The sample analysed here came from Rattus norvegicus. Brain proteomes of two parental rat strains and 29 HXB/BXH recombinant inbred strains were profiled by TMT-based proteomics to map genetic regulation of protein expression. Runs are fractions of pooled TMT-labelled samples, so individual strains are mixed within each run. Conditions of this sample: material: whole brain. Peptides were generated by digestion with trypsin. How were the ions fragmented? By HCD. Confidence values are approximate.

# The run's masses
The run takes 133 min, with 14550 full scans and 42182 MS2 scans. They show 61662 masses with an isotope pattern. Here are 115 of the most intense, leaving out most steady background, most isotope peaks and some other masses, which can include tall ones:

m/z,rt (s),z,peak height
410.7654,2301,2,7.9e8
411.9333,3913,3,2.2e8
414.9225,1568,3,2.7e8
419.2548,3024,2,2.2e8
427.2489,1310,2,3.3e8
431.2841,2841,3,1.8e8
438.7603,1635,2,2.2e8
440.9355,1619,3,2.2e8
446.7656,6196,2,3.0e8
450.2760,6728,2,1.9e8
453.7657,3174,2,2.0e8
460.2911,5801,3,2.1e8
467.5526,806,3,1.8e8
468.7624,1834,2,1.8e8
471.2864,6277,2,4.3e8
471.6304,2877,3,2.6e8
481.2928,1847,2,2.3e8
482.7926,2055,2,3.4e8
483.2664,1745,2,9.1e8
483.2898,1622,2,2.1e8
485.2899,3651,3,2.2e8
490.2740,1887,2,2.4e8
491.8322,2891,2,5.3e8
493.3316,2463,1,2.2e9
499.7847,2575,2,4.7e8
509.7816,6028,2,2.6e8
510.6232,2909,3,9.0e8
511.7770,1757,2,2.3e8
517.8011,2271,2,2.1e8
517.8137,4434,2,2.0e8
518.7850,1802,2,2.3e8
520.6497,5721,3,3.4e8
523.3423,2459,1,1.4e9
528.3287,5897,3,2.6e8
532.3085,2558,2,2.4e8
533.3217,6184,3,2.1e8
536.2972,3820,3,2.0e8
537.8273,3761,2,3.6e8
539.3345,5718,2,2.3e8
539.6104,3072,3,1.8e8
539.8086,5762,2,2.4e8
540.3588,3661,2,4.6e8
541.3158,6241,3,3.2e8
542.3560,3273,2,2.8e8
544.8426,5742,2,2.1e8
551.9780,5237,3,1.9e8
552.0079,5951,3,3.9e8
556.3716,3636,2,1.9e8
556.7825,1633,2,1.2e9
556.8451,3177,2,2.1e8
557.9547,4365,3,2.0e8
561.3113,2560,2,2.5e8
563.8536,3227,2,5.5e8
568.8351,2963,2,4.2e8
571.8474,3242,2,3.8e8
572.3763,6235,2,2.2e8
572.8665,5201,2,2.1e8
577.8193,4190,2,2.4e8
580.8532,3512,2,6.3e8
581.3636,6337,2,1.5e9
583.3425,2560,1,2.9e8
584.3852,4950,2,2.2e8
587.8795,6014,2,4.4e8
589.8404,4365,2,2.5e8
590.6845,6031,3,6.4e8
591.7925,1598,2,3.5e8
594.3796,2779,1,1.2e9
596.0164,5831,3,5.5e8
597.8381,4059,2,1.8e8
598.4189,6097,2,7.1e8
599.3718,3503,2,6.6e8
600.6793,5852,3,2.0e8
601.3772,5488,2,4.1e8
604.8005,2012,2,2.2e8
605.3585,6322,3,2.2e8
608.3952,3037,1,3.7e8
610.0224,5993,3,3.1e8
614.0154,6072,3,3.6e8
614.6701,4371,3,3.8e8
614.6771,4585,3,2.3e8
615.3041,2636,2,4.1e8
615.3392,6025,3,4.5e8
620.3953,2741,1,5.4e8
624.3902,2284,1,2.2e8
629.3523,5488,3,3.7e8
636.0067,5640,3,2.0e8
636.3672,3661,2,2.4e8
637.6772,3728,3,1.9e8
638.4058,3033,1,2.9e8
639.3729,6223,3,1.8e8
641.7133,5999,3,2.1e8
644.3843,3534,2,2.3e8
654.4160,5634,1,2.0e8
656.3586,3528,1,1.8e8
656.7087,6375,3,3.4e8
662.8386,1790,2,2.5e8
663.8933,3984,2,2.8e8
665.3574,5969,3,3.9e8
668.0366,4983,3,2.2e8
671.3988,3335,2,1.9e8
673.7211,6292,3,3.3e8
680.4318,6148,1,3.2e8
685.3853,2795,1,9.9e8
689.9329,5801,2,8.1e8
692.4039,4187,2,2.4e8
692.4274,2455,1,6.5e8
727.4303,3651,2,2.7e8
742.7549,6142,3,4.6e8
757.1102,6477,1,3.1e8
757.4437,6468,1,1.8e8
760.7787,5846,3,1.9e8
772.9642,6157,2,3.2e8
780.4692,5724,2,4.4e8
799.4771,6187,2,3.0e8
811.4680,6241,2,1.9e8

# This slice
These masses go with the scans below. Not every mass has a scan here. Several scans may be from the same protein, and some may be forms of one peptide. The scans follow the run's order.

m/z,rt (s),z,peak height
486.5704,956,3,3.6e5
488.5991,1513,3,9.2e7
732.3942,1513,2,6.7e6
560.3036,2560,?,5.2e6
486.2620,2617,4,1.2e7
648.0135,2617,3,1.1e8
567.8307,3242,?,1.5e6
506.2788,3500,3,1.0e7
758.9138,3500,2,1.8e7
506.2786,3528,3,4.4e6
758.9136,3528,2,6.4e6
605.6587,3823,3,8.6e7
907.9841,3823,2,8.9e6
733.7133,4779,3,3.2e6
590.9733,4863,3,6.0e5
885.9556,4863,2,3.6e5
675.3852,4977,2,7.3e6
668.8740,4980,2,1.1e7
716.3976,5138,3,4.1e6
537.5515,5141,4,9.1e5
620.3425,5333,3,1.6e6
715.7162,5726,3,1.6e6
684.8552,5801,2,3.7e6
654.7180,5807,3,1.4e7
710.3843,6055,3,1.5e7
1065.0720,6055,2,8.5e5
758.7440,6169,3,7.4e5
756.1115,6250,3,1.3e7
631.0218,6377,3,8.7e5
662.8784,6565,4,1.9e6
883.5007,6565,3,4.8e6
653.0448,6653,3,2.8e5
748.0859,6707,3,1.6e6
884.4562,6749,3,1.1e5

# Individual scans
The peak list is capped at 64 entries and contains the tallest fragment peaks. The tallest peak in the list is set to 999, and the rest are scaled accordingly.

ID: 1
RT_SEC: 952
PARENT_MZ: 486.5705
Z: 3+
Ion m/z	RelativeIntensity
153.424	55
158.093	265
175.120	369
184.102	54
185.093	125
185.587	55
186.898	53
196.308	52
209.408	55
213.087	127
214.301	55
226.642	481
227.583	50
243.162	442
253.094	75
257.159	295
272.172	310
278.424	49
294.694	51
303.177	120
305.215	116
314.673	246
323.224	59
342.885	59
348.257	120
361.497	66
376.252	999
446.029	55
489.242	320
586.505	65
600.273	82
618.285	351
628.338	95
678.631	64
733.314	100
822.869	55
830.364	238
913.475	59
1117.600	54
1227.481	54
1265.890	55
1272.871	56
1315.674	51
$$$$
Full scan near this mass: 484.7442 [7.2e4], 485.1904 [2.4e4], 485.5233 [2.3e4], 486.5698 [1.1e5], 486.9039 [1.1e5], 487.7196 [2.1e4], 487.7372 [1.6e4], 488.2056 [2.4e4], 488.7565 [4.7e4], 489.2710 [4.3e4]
Fragment ions: 158.093 y1-17, 175.120 y1, 185.093 DP-28 internal, 213.087 DP internal, 253.094 HD internal, 257.159 b2^2, 303.177 y3, 305.215 cleaved tag, 314.673 b3^2, 348.257 a1, 376.252 b1, 489.242 y5, 600.273 y6-18, 618.285 y6, 628.338 b3, 733.314 y7, 830.364 y8
What it could be:
  [TMTpro]-AHDPDEGEAGR, 99%

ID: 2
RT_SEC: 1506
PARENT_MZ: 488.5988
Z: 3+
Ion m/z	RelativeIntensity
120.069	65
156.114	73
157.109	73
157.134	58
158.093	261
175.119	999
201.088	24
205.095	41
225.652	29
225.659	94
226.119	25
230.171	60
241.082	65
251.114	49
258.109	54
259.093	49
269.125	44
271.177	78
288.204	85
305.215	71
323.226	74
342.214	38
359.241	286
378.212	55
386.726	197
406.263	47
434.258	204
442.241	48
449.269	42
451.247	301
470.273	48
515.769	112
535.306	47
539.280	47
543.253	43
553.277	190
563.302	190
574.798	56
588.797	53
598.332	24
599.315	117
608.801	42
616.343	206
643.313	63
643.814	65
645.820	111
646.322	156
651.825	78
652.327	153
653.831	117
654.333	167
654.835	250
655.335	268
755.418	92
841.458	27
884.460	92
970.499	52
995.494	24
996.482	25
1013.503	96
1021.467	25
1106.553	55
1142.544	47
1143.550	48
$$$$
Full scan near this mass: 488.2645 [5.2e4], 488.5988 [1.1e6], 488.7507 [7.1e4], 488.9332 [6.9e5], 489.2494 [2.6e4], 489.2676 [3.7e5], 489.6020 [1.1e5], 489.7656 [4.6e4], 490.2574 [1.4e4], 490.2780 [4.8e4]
Fragment ions: 157.109 y1-18, 158.093 y1-17, 175.119 y1, 201.088 EA internal, 241.082 EE-18 internal, 258.109 QE internal, 259.093 EE internal, 271.177 y2-17, 288.204 y2, 305.215 cleaved tag, 342.214 y3-17, 359.241 y3, 378.212 y6-17^2, 386.726 y6^2, 406.263 a1, 434.258 b1, 442.241 y7-18^2, 451.247 y7^2, 470.273 y4-18, 515.769 y8^2, 535.306 a2, 543.253 EERQ internal, 553.277 b6^2, 563.302 b2, 588.797 b7^2, 598.332 y5-18, 599.315 y5-17, 616.343 y5, 755.418 y6-17, 884.460 y7-17, 1013.503 y8-17
What it could be:
  [TMTpro]-EEERQEALR, 99%

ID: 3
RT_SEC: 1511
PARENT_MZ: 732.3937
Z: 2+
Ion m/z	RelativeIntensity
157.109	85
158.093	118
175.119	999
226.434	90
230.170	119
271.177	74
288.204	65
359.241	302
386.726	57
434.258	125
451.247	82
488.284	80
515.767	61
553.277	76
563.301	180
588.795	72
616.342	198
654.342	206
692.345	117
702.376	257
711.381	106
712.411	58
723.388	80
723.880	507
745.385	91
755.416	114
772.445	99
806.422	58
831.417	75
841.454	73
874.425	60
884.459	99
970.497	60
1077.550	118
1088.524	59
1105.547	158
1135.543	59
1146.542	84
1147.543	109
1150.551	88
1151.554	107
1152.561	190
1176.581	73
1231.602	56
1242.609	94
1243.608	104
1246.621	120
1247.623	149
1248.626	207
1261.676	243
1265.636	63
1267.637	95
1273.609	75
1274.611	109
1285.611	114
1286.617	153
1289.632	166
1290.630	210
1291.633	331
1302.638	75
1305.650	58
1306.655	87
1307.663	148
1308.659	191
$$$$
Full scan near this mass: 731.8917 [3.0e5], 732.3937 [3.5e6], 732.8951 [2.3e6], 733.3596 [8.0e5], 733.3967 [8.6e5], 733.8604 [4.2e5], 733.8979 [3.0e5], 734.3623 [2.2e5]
The same neutral mass as scan 2, in a different charge state and at about the same time. Recurring here: scan 2's b7^2, y1, y2, y3, y5, y6^2, y7^2 and y8^2.
Fragment ions: 157.109 y1-18, 158.093 y1-17, 175.119 y1, 271.177 y2-17, 288.204 y2, 359.241 y3, 386.726 y6^2, 434.258 b1, 451.247 y7^2, 488.284 y4, 515.767 y8^2, 553.277 b6^2, 563.301 b2, 588.795 b7^2, 616.342 y5, 692.345 b3, 723.388 precursor-18^2, 723.880 precursor-17^2, 755.416 y6-17, 772.445 y6, 831.417 b4-17, 884.459 y7-17, 1077.550 a6, 1088.524 b6-17, 1105.547 b6, 1176.581 b7
What it could be:
  [TMTpro]-EEERQEALR, 99%

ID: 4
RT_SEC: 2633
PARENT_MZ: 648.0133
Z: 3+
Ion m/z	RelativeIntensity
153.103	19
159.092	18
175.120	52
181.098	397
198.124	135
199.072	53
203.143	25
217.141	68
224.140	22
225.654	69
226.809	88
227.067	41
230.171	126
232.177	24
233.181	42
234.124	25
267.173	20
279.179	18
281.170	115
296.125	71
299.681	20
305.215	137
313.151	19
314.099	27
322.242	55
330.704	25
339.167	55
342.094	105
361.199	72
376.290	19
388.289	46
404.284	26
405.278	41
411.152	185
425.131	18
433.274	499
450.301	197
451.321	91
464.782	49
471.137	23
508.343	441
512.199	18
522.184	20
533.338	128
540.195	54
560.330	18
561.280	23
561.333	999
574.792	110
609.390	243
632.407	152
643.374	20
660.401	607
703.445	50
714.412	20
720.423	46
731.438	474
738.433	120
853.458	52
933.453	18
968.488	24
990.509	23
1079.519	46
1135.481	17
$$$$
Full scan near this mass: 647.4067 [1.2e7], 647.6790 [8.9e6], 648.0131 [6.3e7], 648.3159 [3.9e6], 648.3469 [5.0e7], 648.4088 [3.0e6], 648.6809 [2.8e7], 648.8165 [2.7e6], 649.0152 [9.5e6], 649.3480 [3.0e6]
Fragment ions: 305.215 cleaved tag, 405.278 a1, 433.274 b1, 451.321 y1, 508.343 y2, 533.338 a3, 561.333 b3, 632.407 a4, 643.374 b4-17, 660.401 b4
What it could be:
  [TMTpro]-QAGVGELEAC[Carbamidomethyl]DGK[TMTpro], 90%

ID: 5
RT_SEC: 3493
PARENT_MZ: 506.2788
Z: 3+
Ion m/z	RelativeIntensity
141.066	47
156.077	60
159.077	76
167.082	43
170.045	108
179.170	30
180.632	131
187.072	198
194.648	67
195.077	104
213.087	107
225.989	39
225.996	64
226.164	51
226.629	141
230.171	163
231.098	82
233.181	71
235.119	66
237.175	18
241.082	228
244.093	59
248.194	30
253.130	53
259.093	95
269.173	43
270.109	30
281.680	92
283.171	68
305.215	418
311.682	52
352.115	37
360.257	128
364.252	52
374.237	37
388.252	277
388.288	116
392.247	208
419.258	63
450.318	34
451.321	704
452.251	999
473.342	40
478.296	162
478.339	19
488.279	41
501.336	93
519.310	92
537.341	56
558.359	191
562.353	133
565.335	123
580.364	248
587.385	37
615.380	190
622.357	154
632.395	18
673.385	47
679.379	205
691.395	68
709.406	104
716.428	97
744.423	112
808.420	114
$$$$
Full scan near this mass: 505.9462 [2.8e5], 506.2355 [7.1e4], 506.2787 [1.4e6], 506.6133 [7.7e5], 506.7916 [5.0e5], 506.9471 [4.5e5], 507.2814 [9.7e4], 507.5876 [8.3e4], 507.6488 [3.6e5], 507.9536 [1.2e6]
Fragment ions: 226.164 y1^2, 244.093 GGE internal, 281.680 y2-18^2, 305.215 cleaved tag, 451.321 y1, 452.251 b1, 501.336 b2-64, 537.341 a2, 558.359 b3-64, 562.353 y2-18, 565.335 b2, 580.364 y2, 615.380 b4-64, 622.357 b3, 679.379 b4, 691.395 y3-18, 709.406 y3, 744.423 b5-64, 808.420 b5
What it could be:
  [TMTpro]-M[Oxidation]LGGEEEK[TMTpro], 99%

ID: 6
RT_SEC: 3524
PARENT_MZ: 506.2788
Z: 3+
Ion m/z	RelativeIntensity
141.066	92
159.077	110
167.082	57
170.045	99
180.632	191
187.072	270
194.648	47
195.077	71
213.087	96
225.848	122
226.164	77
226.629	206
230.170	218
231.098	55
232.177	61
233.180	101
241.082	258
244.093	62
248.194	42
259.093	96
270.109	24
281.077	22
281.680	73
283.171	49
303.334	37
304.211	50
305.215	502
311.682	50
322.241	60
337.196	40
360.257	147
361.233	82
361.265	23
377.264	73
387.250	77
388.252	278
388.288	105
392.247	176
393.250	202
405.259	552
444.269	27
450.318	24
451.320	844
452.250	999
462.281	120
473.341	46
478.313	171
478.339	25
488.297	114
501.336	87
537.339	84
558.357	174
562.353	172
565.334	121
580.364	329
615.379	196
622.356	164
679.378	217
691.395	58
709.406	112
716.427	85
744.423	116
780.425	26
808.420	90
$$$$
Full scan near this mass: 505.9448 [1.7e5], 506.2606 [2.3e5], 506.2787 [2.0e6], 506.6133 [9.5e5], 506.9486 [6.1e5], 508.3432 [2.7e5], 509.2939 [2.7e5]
Same precursor as scan 5. Recurring here: scan 5's b2, b3, b4, b5, y1, y1^2, y2 and y3.
Fragment ions: 226.164 y1^2, 244.093 GGE internal, 281.680 y2-18^2, 305.215 cleaved tag, 451.320 y1, 452.250 b1, 501.336 b2-64, 537.339 a2, 558.357 b3-64, 562.353 y2-18, 565.334 b2, 580.364 y2, 615.379 b4-64, 622.356 b3, 679.378 b4, 691.395 y3-18, 709.406 y3, 744.423 b5-64, 780.425 a5, 808.420 b5
What it could be:
  [TMTpro]-M[Oxidation]LGGEEEK[TMTpro], 99%

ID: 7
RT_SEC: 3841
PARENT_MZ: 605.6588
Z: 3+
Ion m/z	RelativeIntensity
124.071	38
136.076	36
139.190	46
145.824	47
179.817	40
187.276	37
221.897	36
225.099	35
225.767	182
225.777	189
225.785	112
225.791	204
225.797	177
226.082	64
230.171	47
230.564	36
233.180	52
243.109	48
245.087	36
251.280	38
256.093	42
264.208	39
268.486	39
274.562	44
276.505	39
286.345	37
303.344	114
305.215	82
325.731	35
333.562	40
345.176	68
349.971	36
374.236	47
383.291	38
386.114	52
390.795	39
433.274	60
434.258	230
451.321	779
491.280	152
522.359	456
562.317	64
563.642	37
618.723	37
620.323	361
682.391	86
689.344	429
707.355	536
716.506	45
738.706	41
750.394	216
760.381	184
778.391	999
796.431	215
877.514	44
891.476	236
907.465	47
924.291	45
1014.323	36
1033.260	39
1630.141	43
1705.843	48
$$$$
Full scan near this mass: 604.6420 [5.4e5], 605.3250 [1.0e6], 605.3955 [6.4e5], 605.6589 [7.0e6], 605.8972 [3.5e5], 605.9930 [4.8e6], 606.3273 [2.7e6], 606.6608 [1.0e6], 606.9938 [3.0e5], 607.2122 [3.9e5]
Fragment ions: 243.109 QN internal, 305.215 cleaved tag, 434.258 b1, 451.321 y1, 491.280 b2, 522.359 y2, 620.323 b3, 682.391 y3, 689.344 b4-18, 707.355 b4, 750.394 a5, 760.381 b5-18, 778.391 b5, 796.431 y4, 891.476 b6, 907.465 y5-17
What it could be:
  [TMTpro]-EGESALQNC[Carbamidomethyl]AK[TMTpro], 99%

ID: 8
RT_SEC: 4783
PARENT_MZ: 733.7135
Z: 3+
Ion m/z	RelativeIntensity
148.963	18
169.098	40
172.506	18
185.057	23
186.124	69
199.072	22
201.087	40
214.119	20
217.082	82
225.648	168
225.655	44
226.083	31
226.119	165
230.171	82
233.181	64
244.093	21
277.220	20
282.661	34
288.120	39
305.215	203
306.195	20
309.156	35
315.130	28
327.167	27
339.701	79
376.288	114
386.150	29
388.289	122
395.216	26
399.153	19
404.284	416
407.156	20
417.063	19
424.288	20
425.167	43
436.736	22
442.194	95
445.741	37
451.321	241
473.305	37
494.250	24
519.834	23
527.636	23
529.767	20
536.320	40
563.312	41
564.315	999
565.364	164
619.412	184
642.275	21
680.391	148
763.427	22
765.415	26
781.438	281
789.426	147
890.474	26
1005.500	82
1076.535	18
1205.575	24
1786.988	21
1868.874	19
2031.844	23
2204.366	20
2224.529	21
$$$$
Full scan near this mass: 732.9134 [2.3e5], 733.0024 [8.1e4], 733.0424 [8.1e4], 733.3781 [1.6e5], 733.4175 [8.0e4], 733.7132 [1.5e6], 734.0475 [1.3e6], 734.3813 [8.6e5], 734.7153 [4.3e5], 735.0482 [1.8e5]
Fragment ions: 186.124 NV-28 internal, 199.072 TD-18 internal, 201.087 AE internal, 214.119 NV internal, 217.082 TD internal, 226.083 EN-18 internal, 226.119 PQ internal, 244.093 EN internal, 288.120 TDA internal, 305.215 cleaved tag, 309.156 PQT-18 internal, 315.130 AEN internal, 327.167 PQT internal, 376.288 a1, 386.150 C[Carbamidomethyl]PQ internal, 404.284 b1, 442.194 PQTD internal, 451.321 y1, 536.320 a2, 564.315 b2, 565.364 y2, 642.275 PQTDAE internal, 680.391 y3, 763.427 y4-18, 781.438 y4, 789.426 b4, 890.474 b5, 1005.500 b6, 1076.535 b7, 1205.575 b8
What it could be:
  [TMTpro]-VC[Carbamidomethyl]PQTDAENVTDNK[TMTpro], 99%

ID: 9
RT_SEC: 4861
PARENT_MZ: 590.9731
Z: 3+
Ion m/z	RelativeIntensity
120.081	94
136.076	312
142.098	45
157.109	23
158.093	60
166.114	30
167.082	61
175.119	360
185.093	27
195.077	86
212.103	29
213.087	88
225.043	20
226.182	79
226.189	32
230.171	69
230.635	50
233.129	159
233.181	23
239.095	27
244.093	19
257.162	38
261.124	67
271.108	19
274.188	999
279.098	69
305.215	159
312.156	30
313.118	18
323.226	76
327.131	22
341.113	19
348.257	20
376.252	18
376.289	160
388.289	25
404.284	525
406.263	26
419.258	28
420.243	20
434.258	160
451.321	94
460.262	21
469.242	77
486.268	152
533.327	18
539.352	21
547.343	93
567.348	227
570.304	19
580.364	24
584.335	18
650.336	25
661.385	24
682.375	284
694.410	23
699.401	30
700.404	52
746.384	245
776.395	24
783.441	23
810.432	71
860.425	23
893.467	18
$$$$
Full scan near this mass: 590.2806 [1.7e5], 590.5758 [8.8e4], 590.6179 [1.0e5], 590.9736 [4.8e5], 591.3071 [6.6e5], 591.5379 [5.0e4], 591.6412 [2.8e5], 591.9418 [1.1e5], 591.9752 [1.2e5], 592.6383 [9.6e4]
Fragment ions: 136.076 Y immonium, 157.109 y1-18, 158.093 y1-17, 175.119 y1, 185.093 PD-28 internal, 212.103 NP internal, 213.087 PD internal, 233.129 PY-28 internal, 244.093 DQ internal, 257.162 y2-17, 261.124 PY internal, 274.188 y2, 279.098 YD internal, 305.215 cleaved tag, 312.156 PDV internal, 376.289 a1, 404.284 b1, 469.242 y4-17, 486.268 y4, 539.352 a2, 567.348 b2, 682.375 b3, 746.384 y6, 810.432 b4, 860.425 y7, 893.467 b5-18
What it could be:
  [TMTpro]-VYDQTNPYPDVR, 99%

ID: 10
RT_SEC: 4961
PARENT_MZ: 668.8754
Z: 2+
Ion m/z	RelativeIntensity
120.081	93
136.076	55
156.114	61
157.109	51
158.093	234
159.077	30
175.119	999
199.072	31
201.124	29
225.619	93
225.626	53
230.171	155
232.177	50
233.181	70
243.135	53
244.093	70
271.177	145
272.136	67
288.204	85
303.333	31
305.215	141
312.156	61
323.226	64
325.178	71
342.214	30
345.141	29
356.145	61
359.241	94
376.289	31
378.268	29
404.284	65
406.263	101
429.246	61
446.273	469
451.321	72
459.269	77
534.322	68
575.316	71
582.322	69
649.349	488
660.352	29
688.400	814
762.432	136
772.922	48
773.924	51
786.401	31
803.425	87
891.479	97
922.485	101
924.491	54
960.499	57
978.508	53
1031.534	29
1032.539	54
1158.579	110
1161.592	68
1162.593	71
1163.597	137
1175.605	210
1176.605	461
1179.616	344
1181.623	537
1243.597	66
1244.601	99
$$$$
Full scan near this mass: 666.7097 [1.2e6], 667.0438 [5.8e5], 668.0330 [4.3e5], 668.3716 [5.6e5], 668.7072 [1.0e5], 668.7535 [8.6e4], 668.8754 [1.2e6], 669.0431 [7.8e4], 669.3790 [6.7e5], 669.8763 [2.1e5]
Fragment ions: 157.109 y1-18, 158.093 y1-17, 159.077 SA internal, 175.119 y1, 243.135 LE internal, 244.093 QD internal, 271.177 y2-17, 288.204 y2, 305.215 cleaved tag, 342.214 y3-17, 359.241 y3, 378.268 a1, 406.263 b1, 429.246 y4-17, 446.273 y4, 534.322 b2, 575.316 y5, 649.349 b3, 688.400 y6, 762.432 b4, 786.401 y7-17, 803.425 y7, 891.479 b5, 960.499 b6-18, 978.508 b6, 1031.534 b7-18
What it could be:
  [TMTpro]-TQDLESALR, 99%

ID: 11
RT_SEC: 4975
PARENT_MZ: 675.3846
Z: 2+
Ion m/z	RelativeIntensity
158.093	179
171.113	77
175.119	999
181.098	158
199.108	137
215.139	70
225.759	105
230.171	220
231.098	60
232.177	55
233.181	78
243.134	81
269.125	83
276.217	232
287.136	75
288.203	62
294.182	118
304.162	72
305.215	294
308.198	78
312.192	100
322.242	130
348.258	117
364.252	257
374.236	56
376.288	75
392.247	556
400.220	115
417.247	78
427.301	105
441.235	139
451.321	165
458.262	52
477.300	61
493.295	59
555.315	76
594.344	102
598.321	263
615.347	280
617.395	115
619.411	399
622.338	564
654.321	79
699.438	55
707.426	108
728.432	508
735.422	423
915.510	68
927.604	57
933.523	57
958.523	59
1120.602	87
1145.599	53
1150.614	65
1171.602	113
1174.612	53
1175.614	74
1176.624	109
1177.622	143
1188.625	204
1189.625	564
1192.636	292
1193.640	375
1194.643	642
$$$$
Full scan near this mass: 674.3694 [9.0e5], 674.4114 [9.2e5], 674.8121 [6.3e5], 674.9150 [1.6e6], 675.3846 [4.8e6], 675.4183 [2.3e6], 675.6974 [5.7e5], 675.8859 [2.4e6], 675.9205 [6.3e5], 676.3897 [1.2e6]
Fragment ions: 158.093 y1-17, 171.113 PT-28 internal, 175.119 y1, 181.098 PT-18 internal, 199.108 PT internal, 215.139 TL internal, 231.098 TE internal, 243.134 EL internal, 287.136 y2-17, 294.182 LPT-18 internal, 304.162 y2, 305.215 cleaved tag, 312.192 LPT internal, 364.252 a1, 392.247 b1, 400.220 y3-17, 417.247 y3, 441.235 TELP internal, 493.295 b2, 594.344 a3, 598.321 y5-17, 615.347 y5, 622.338 b3, 707.426 a4, 728.432 y6, 735.422 b4, 915.510 b6-18, 933.523 b6, 958.523 y8
What it could be:
  [TMTpro]-STELPTLER, 99%

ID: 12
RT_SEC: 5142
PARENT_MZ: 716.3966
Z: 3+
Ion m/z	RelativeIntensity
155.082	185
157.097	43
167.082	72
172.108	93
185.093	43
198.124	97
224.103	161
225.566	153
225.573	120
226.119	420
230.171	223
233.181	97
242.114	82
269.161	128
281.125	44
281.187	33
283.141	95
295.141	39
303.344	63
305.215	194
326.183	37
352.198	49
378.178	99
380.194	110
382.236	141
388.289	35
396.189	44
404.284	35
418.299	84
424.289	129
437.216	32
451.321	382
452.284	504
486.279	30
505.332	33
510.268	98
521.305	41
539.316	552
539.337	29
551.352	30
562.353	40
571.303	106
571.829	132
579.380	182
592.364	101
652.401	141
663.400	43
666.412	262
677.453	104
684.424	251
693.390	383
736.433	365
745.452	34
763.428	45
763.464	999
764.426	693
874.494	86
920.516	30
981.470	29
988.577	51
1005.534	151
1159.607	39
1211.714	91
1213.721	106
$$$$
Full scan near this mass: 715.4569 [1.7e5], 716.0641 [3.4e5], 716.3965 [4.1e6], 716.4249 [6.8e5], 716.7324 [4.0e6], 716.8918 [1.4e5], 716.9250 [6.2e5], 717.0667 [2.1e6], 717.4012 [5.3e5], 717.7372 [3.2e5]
Fragment ions: 155.082 PG internal, 157.097 SP-28 internal, 167.082 SP-18 internal, 185.093 SP internal, 198.124 PQ-28 internal, 224.103 SPG-18 internal, 226.119 PQ internal, 242.114 SPG internal, 283.141 GPQ internal, 305.215 cleaved tag, 380.194 PGPQ internal, 382.236 y4^2, 396.189 PSGPG internal, 424.289 a1, 451.321 y1, 452.284 b1, 486.279 y6-17^2, 521.305 b2-18, 539.316 b2, 562.353 y2-17, 571.829 y8^2, 579.380 y2, 666.412 y3, 693.390 b4, 736.433 a5, 745.452 y4-18, 763.464 y4, 764.426 b5, 874.494 y5-17, 988.577 y6, 1005.534 b8, 1159.607 b10
What it could be:
  [TMTpro]-FSPGAPSGPGPQPSQK[TMTpro], 99%

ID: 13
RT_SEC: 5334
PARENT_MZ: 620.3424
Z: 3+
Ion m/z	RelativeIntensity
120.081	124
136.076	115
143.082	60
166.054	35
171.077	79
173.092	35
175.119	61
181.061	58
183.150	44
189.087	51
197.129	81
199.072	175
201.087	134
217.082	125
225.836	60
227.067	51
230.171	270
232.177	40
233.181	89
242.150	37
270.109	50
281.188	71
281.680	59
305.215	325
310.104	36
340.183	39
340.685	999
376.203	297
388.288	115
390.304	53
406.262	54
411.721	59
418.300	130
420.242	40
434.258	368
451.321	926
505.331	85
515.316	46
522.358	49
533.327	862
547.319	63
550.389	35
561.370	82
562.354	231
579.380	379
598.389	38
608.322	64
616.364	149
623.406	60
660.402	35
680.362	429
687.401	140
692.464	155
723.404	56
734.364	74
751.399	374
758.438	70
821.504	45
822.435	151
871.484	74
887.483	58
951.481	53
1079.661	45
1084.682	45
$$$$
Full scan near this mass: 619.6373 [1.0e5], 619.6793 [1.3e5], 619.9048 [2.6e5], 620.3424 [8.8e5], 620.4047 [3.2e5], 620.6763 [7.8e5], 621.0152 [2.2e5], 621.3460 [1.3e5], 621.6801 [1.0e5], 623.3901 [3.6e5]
Fragment ions: 143.082 AA internal, 173.092 AE-28 internal, 189.087 ES-28 internal, 199.072 ES-18 internal, 201.087 AE internal, 217.082 ES internal, 242.150 LQ internal, 281.680 y2-17^2, 305.215 cleaved tag, 406.262 a1, 434.258 b1, 451.321 y1, 505.331 a2, 515.316 b2-18, 533.327 b2, 561.370 y2-18, 562.354 y2-17, 579.380 y2, 616.364 b3-64, 680.362 b3, 687.401 b4-64, 692.464 y3, 723.404 a4, 751.399 b4, 758.438 b5-64, 821.504 y4, 822.435 b5, 887.483 b6-64, 951.481 b6
What it could be:
  [TMTpro]-EVM[Oxidation]AAESELQK[TMTpro], 99%

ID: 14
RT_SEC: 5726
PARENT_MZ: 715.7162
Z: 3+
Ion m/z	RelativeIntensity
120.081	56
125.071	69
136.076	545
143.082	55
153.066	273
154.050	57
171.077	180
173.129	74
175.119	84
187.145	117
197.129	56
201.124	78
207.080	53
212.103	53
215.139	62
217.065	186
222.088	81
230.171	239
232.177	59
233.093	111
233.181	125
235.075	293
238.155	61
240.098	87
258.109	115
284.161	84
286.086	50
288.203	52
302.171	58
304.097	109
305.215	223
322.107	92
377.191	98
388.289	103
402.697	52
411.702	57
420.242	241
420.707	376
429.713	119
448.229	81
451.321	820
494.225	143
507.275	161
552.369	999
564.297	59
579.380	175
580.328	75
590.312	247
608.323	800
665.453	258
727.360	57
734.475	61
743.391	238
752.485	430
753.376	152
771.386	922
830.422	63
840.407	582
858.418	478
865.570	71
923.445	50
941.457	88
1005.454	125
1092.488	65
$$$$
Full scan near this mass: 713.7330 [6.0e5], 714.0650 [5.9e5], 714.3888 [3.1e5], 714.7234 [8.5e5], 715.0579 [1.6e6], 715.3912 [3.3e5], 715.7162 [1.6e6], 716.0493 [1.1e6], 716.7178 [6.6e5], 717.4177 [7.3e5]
Fragment ions: 136.076 Y immonium, 173.129 LS-28 internal, 187.145 TL-28 internal, 197.129 TL-18 internal, 201.124 LS internal, 207.080 SM[Oxidation]-28 internal, 215.139 TL internal, 217.065 SM[Oxidation]-18 internal, 235.075 SM[Oxidation] internal, 284.161 STL-18 internal, 302.171 STL internal, 304.097 SM[Oxidation]S-18 internal, 305.215 cleaved tag, 322.107 SM[Oxidation]S internal, 420.242 b1, 451.321 y1, 507.275 b2, 552.369 y2, 580.328 a3, 590.312 b3-18, 608.323 b3, 665.453 y3, 734.475 y4-18, 743.391 a4, 752.485 y4, 753.376 b4-18, 771.386 b4, 830.422 a5, 840.407 b5-18, 858.418 b5, 865.570 y5, 941.457 b6-64, 1005.454 b6, 1092.488 b7
What it could be:
  [TMTpro]-DSTYSM[Oxidation]SSTLSLTK[TMTpro], 99%

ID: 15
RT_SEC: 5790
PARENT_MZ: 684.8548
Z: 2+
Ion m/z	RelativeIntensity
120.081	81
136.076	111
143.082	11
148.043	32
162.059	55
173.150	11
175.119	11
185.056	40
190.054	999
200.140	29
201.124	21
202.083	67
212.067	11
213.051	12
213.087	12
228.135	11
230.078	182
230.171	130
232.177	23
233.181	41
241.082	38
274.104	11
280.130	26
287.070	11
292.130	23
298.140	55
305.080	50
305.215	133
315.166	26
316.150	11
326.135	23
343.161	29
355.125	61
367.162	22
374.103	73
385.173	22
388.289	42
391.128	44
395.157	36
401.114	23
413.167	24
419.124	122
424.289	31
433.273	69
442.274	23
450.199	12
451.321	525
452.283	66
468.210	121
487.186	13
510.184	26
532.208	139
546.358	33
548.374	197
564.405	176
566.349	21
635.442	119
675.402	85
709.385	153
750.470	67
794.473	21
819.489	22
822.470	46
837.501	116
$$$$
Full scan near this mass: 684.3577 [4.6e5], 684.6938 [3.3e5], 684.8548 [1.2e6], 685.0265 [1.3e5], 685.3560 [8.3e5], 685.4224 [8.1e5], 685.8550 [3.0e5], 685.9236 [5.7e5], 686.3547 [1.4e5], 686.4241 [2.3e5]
Fragment ions: 162.059 a1, 190.054 b1, 200.140 NL-28 internal, 201.124 LS internal, 202.083 DN-28 internal, 228.135 NL internal, 230.078 DN internal, 241.082 b2-64, 274.104 SDA internal, 287.070 b2-18, 298.140 LSD-18 internal, 305.080 b2, 305.215 cleaved tag, 315.166 NLS internal, 316.150 LSD internal, 343.161 DNL internal, 355.125 b3-64, 391.128 a3, 401.114 b3-18, 419.124 b3, 451.321 y1, 468.210 b4-64, 532.208 b4, 564.405 y2, 635.442 y3, 750.470 y4, 819.489 y5-18, 837.501 y5
What it could be:
  [Acetyl]-M[Oxidation]DNLSDALK[TMTpro], 99%

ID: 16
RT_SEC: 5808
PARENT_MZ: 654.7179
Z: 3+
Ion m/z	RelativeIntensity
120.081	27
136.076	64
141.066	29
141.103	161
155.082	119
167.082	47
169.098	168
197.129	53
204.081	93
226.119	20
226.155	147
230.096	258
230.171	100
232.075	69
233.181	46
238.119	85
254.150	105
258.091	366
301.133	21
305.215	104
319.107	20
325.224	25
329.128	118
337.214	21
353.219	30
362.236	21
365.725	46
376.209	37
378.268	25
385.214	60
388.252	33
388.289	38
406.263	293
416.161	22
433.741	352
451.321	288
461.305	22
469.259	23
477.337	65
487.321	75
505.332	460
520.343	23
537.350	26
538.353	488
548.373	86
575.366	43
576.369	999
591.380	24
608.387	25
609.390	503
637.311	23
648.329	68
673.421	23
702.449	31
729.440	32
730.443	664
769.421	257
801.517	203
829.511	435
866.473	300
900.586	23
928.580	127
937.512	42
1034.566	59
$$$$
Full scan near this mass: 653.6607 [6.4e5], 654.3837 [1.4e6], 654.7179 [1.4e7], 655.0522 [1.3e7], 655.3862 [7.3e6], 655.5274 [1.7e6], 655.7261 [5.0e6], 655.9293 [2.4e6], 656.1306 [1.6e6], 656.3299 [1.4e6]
Fragment ions: 141.103 AP-28 internal, 155.082 PG internal, 169.098 AP internal, 197.129 VP internal, 204.081 C[Carbamidomethyl]A-28 internal, 226.119 APG internal, 230.096 PC[Carbamidomethyl]-28 internal, 232.075 C[Carbamidomethyl]A internal, 254.150 PGV internal, 258.091 PC[Carbamidomethyl] internal, 305.215 cleaved tag, 319.107 C[Carbamidomethyl]AS internal, 329.128 APC[Carbamidomethyl] internal, 353.219 PGVV internal, 376.209 y4-18^2, 378.268 a1, 385.214 y4^2, 406.263 b1, 416.161 PC[Carbamidomethyl]AS internal, 433.741 y5^2, 451.321 y1, 469.259 y6^2, 477.337 a2, 487.321 b2-18, 505.332 b2, 520.343 y2-18, 538.353 y2, 548.373 a3, 576.369 b3, 591.380 y3-18, 609.390 y3, 673.421 b4, 702.449 a5, 730.443 b5, 769.421 y4, 801.517 a6, 829.511 b6, 866.473 y5, 900.586 a7, 928.580 b7, 937.512 y6, 1034.566 y7
What it could be:
  [TMTpro]-TVAPGVVPAPC[Carbamidomethyl]ASK[TMTpro], 99%

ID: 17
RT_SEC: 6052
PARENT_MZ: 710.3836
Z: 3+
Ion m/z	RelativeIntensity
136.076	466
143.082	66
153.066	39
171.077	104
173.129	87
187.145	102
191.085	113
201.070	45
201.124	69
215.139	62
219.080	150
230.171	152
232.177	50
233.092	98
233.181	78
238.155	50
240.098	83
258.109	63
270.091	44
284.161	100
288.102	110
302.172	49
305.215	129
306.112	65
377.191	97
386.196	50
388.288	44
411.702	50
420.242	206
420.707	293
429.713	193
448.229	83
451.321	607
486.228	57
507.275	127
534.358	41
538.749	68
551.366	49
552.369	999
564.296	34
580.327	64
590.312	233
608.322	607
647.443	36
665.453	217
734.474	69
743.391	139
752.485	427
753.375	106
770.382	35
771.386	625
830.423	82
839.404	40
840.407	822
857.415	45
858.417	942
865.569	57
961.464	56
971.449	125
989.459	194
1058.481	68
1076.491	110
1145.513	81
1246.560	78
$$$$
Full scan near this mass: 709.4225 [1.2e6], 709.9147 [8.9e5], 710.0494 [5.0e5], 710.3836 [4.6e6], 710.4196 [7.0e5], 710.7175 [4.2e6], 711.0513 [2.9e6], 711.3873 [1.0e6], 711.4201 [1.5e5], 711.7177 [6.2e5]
Relative to scan 14, the neutral mass is about 16.00 Da lighter. Recurring here: that scan's b3, b4, b5, y1, y2, y3, y4 and y5. Moved by the same mass: scan 14's b6 to 989.459, b7 to 1076.491.
Fragment ions: 136.076 Y immonium, 173.129 LS-28 internal, 187.145 TL-28 internal, 191.085 SM-28 internal, 201.070 SM-18 internal, 201.124 LS internal, 215.139 TL internal, 219.080 SM internal, 284.161 STL-18 internal, 288.102 SMS-18 internal, 302.172 STL internal, 305.215 cleaved tag, 306.112 SMS internal, 420.242 b1, 451.321 y1, 507.275 b2, 534.358 y2-18, 552.369 y2, 580.327 a3, 590.312 b3-18, 608.322 b3, 647.443 y3-18, 665.453 y3, 734.474 y4-18, 743.391 a4, 752.485 y4, 753.375 b4-18, 771.386 b4, 830.423 a5, 840.407 b5-18, 858.417 b5, 865.569 y5, 961.464 a6, 971.449 b6-18, 989.459 b6, 1058.481 b7-18, 1076.491 b7, 1145.513 b8-18, 1246.560 b9-18
What it could be:
  [TMTpro]-DSTYSMSSTLSLTK[TMTpro], 99%

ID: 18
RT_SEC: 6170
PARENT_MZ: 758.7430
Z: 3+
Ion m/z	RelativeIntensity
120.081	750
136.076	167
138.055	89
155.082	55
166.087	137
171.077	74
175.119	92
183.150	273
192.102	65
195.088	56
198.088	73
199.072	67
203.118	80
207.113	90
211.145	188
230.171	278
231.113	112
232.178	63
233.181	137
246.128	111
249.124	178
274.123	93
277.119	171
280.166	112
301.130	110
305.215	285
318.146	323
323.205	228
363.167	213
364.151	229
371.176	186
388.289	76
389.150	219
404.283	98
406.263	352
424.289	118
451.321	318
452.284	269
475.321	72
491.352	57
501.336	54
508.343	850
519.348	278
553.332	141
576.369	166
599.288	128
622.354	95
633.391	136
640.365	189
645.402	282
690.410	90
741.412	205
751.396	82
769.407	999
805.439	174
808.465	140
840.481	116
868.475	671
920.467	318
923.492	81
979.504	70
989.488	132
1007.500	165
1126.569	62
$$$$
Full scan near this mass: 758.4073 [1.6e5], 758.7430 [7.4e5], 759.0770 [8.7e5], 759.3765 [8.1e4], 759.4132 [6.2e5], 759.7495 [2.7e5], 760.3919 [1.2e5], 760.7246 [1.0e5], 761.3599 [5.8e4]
Fragment ions: 120.081 F immonium, 136.076 Y immonium, 183.150 PI-28 internal, 195.088 HG internal, 211.145 PI internal, 246.128 IC[Carbamidomethyl]-28 internal, 274.123 IC[Carbamidomethyl] internal, 301.130 YH internal, 305.215 cleaved tag, 323.205 y3^2, 371.176 PIC[Carbamidomethyl] internal, 389.150 C[Carbamidomethyl]LD internal, 424.289 a1, 451.321 y1, 452.284 b1, 508.343 y2, 553.332 b2, 599.288 PIC[Carbamidomethyl]LD internal, 622.354 b3-18, 640.365 b3, 645.402 y3, 741.412 a4, 751.396 b4-18, 769.407 b4, 808.465 y4, 840.481 a5, 868.475 b5, 923.492 y5
What it could be:
  [TMTpro]-FTSEVPIC[Carbamidomethyl]LDYHGK[TMTpro], 99%

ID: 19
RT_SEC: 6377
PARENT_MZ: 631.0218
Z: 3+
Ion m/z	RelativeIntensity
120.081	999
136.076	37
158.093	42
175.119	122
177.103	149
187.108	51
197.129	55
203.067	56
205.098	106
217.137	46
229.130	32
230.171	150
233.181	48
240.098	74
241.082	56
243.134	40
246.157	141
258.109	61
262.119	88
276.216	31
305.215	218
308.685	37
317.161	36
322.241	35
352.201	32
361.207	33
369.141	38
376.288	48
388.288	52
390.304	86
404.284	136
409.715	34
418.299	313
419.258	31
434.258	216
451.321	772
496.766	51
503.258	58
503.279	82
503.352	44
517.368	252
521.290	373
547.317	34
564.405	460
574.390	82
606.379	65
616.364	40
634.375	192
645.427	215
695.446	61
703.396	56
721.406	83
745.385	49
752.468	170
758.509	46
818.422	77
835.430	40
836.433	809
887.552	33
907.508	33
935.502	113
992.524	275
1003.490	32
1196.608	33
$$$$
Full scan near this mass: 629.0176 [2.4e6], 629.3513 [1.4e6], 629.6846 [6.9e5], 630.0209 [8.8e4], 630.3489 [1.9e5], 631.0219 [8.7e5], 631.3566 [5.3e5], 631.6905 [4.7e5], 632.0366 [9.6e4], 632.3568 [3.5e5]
Fragment ions: 120.081 F immonium, 177.103 GF-28 internal, 203.067 SD internal, 205.098 GF internal, 262.119 GFG internal, 305.215 cleaved tag, 434.258 b1, 451.321 y1, 503.279 b2-18, 521.290 b2, 564.405 y2, 606.379 a3, 616.364 b3-18, 634.375 b3, 695.446 y3, 703.396 b4-18, 721.406 b4, 752.468 y4, 818.422 b5-18, 836.433 b5, 907.508 a6, 935.502 b6, 992.524 b7, 1196.608 b9
What it could be:
  [TMTpro]-ESISDVGFGMLK[TMTpro], 99%
Probable second peptide in the scan: [TMTpro]-IVQLEEQIEQEAR (3+), giving 175.119 y1, 246.157 y2, 503.258 y4, 517.368 b2, 645.427 b3, 745.385 y6, 758.509 b4, 887.552 b5

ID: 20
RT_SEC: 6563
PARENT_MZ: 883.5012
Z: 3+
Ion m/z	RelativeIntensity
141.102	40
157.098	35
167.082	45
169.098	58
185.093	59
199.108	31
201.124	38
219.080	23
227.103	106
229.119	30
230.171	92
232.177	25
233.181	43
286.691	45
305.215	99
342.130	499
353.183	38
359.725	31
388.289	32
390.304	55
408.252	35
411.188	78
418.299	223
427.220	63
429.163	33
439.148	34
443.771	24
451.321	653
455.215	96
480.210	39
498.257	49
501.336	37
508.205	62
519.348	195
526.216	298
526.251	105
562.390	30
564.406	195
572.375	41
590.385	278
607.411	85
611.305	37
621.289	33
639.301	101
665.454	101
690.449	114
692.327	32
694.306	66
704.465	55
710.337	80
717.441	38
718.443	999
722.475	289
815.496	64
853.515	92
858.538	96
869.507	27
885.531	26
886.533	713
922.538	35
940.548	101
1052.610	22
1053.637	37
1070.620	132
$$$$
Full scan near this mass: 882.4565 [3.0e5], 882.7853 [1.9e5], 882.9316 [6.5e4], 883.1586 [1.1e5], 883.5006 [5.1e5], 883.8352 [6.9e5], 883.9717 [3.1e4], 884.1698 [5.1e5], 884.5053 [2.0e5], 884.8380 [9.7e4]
Fragment ions: 141.102 PA-28 internal, 157.098 PS-28 internal, 167.082 PS-18 internal, 169.098 PA internal, 185.093 PS internal, 199.108 PE-28 internal, 201.124 LS internal, 219.080 SM internal, 227.103 PE internal, 229.119 DL internal, 305.215 cleaved tag, 342.130 PED internal, 353.183 PAPS internal, 390.304 a1, 411.188 PSPE internal, 418.299 b1, 429.163 SPED internal, 451.321 y1, 455.215 PEDL internal, 501.336 b2-18, 519.348 b2, 526.216 PSPED internal, 526.251 PEDLA internal, 562.390 a3, 564.406 y2, 572.375 b3-18, 590.385 b3, 639.301 PSPEDL internal, 665.454 y3, 690.449 a4, 704.465 y4-18, 718.443 b4, 722.475 y4, 815.496 b5, 853.515 y5, 858.538 a6, 869.507 b6-17, 886.533 b6, 922.538 y6-18, 940.548 y6, 1052.610 b8-18, 1053.637 y7, 1070.620 b8
What it could be:
  [TMTpro]-LTAQPAPSPEDLALSMGTIK[TMTpro], 99%

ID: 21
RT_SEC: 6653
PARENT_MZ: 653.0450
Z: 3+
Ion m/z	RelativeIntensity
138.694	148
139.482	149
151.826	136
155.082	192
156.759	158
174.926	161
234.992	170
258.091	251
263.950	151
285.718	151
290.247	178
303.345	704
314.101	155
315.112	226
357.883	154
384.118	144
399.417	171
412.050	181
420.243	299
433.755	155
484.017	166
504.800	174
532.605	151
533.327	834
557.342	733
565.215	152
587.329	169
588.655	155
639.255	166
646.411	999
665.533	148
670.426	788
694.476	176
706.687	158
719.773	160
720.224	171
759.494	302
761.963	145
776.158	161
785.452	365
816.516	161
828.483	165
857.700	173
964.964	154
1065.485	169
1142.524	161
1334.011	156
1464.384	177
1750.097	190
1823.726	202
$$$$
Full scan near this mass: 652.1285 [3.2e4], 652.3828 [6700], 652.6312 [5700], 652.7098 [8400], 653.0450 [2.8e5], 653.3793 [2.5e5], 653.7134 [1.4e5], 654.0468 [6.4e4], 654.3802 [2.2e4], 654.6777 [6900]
Fragment ions: 315.112 GPC[Carbamidomethyl] internal, 420.243 b1, 433.755 y8-18^2, 533.327 b2, 557.342 y5, 646.411 b3, 670.426 y6, 759.494 b4, 785.452 y7, 816.516 b5
What it could be:
  [TMTpro]-DLLLGPC[Carbamidomethyl]VDLPLTAR, 99%

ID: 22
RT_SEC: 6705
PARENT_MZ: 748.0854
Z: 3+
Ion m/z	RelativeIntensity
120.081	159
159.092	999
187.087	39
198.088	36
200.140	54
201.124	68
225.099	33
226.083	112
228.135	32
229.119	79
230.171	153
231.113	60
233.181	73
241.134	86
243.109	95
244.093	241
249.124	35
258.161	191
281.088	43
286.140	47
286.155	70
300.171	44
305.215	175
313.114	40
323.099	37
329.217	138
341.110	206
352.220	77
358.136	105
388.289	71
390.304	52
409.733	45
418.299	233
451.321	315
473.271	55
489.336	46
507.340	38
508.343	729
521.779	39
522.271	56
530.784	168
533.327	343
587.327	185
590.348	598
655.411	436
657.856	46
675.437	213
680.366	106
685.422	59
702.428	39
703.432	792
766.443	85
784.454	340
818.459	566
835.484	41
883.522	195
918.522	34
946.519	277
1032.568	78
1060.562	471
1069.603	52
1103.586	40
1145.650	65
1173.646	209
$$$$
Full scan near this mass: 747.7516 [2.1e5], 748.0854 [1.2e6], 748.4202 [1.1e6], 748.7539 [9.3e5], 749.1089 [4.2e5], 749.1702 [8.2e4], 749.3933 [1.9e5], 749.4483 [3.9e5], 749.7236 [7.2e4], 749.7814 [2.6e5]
Fragment ions: 120.081 F immonium, 159.092 W immonium, 200.140 NL-28 internal, 201.124 ID-28 internal, 228.135 NL internal, 229.119 ID internal, 243.109 QN internal, 244.093 DQ internal, 258.161 WV-28 internal, 286.140 DGI internal, 286.155 WV internal, 300.171 LW internal, 305.215 cleaved tag, 358.136 DQN internal, 390.304 a1, 418.299 b1, 451.321 y1, 508.343 y2, 533.327 b2, 590.348 b3, 655.411 y3, 675.437 a4, 685.422 b4-18, 703.432 b4, 766.443 y4-18, 784.454 y4, 818.459 b5, 883.522 y5, 918.522 a6, 946.519 b6, 1032.568 a7, 1060.562 b7, 1069.603 y6, 1145.650 a8, 1173.646 b8
What it could be:
  [TMTpro]-LDGIDQNLWVEFGK[TMTpro], 99%

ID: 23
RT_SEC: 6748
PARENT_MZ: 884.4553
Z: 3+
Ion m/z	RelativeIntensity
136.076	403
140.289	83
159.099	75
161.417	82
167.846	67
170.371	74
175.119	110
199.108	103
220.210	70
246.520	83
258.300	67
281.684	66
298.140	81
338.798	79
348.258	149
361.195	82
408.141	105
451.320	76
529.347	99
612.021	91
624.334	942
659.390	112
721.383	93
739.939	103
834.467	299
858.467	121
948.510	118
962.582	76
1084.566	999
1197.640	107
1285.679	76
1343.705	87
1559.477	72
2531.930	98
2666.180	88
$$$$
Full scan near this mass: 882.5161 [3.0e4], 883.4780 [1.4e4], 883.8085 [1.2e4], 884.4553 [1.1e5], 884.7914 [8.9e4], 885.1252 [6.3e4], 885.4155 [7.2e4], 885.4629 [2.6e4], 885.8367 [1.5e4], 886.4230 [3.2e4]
Fragment ions: 136.076 Y immonium, 175.119 y1, 298.140 PEA internal, 408.141 YED internal, 529.347 y5, 624.334 b3, 721.383 b4, 834.467 b5, 858.467 y8, 948.510 b6, 1084.566 y10, 1197.640 y11
What it could be:
  [TMTpro]-FGDPLNYEDVIPEAEEAGIIR, 90%

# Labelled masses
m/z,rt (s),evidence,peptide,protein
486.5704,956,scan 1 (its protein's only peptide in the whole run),[TMTpro]-AHDPDEGEAGR,Celsr1 (rests on one peptide)
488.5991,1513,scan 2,[TMTpro]-EEERQEALR,Cplx2 (or a close relative)
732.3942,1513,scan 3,[TMTpro]-EEERQEALR,Cplx2 (or a close relative)
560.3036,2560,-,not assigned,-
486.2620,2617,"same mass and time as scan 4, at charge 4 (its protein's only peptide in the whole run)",[TMTpro]-QAGVGELEAC[Carbamidomethyl]DGK[TMTpro],Phf5a (rests on one peptide)
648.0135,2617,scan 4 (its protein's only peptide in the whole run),[TMTpro]-QAGVGELEAC[Carbamidomethyl]DGK[TMTpro],Phf5a (rests on one peptide)
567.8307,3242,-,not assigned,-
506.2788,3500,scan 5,[TMTpro]-M[Oxidation]LGGEEEK[TMTpro],Cplx2
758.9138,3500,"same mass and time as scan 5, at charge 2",[TMTpro]-M[Oxidation]LGGEEEK[TMTpro],Cplx2
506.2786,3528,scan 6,[TMTpro]-M[Oxidation]LGGEEEK[TMTpro],Cplx2
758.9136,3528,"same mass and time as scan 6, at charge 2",[TMTpro]-M[Oxidation]LGGEEEK[TMTpro],Cplx2
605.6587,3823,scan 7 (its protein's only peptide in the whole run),[TMTpro]-EGESALQNC[Carbamidomethyl]AK[TMTpro],Ndufb10 (rests on one peptide)
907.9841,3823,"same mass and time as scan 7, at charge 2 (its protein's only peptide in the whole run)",[TMTpro]-EGESALQNC[Carbamidomethyl]AK[TMTpro],Ndufb10 (rests on one peptide)
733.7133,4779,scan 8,[TMTpro]-VC[Carbamidomethyl]PQTDAENVTDNK[TMTpro],Kif21a
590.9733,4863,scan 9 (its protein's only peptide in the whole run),[TMTpro]-VYDQTNPYPDVR,Usp24 (rests on one peptide)
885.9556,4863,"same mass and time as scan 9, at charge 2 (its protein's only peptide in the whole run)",[TMTpro]-VYDQTNPYPDVR,Usp24 (rests on one peptide)
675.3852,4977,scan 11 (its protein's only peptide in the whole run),[TMTpro]-STELPTLER,Tars2 (rests on one peptide)
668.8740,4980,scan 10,[TMTpro]-TQDLESALR,Lzts1
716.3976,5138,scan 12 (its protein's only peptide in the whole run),[TMTpro]-FSPGAPSGPGPQPSQK[TMTpro],Zyx (rests on one peptide)
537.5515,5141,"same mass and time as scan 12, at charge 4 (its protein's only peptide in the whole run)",[TMTpro]-FSPGAPSGPGPQPSQK[TMTpro],Zyx (rests on one peptide)
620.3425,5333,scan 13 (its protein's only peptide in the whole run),[TMTpro]-EVM[Oxidation]AAESELQK[TMTpro],Dpcd (rests on one peptide)
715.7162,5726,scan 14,[TMTpro]-DSTYSM[Oxidation]SSTLSLTK[TMTpro],"Ig kappa chain C region, A allele (P01836)"
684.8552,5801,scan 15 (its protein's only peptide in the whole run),[Acetyl]-M[Oxidation]DNLSDALK[TMTpro],Rap1gds1 (rests on one peptide)
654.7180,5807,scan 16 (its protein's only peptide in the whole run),[TMTpro]-TVAPGVVPAPC[Carbamidomethyl]ASK[TMTpro],Cpne7 (rests on one peptide)
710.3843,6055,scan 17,[TMTpro]-DSTYSMSSTLSLTK[TMTpro],"Ig kappa chain C region, A allele (P01836)"
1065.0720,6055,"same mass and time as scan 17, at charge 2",[TMTpro]-DSTYSMSSTLSLTK[TMTpro],"Ig kappa chain C region, A allele (P01836)"
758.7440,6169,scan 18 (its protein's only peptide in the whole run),[TMTpro]-FTSEVPIC[Carbamidomethyl]LDYHGK[TMTpro],Atg2a (rests on one peptide)
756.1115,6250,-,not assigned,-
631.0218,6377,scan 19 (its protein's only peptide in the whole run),[TMTpro]-ESISDVGFGMLK[TMTpro],Agps (rests on one peptide)
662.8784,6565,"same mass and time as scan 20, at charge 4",[TMTpro]-LTAQPAPSPEDLALSMGTIK[TMTpro],A1i3 (or a close relative)
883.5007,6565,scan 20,[TMTpro]-LTAQPAPSPEDLALSMGTIK[TMTpro],A1i3 (or a close relative)
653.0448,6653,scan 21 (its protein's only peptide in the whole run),[TMTpro]-DLLLGPC[Carbamidomethyl]VDLPLTAR,Arhgef2 (rests on one peptide)
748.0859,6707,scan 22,[TMTpro]-LDGIDQNLWVEFGK[TMTpro],Kyat1
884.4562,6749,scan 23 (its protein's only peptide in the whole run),[TMTpro]-FGDPLNYEDVIPEAEEAGIIR,Itgam (rests on one peptide)

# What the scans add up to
- Scans 2, 3, 5 and 6: 2 peptides of Complexin-2 (Cplx2, P84087). These scans cover residues 19-26 and 34-42 of its 134 residues. 1 of the peptides could also come from a close relative.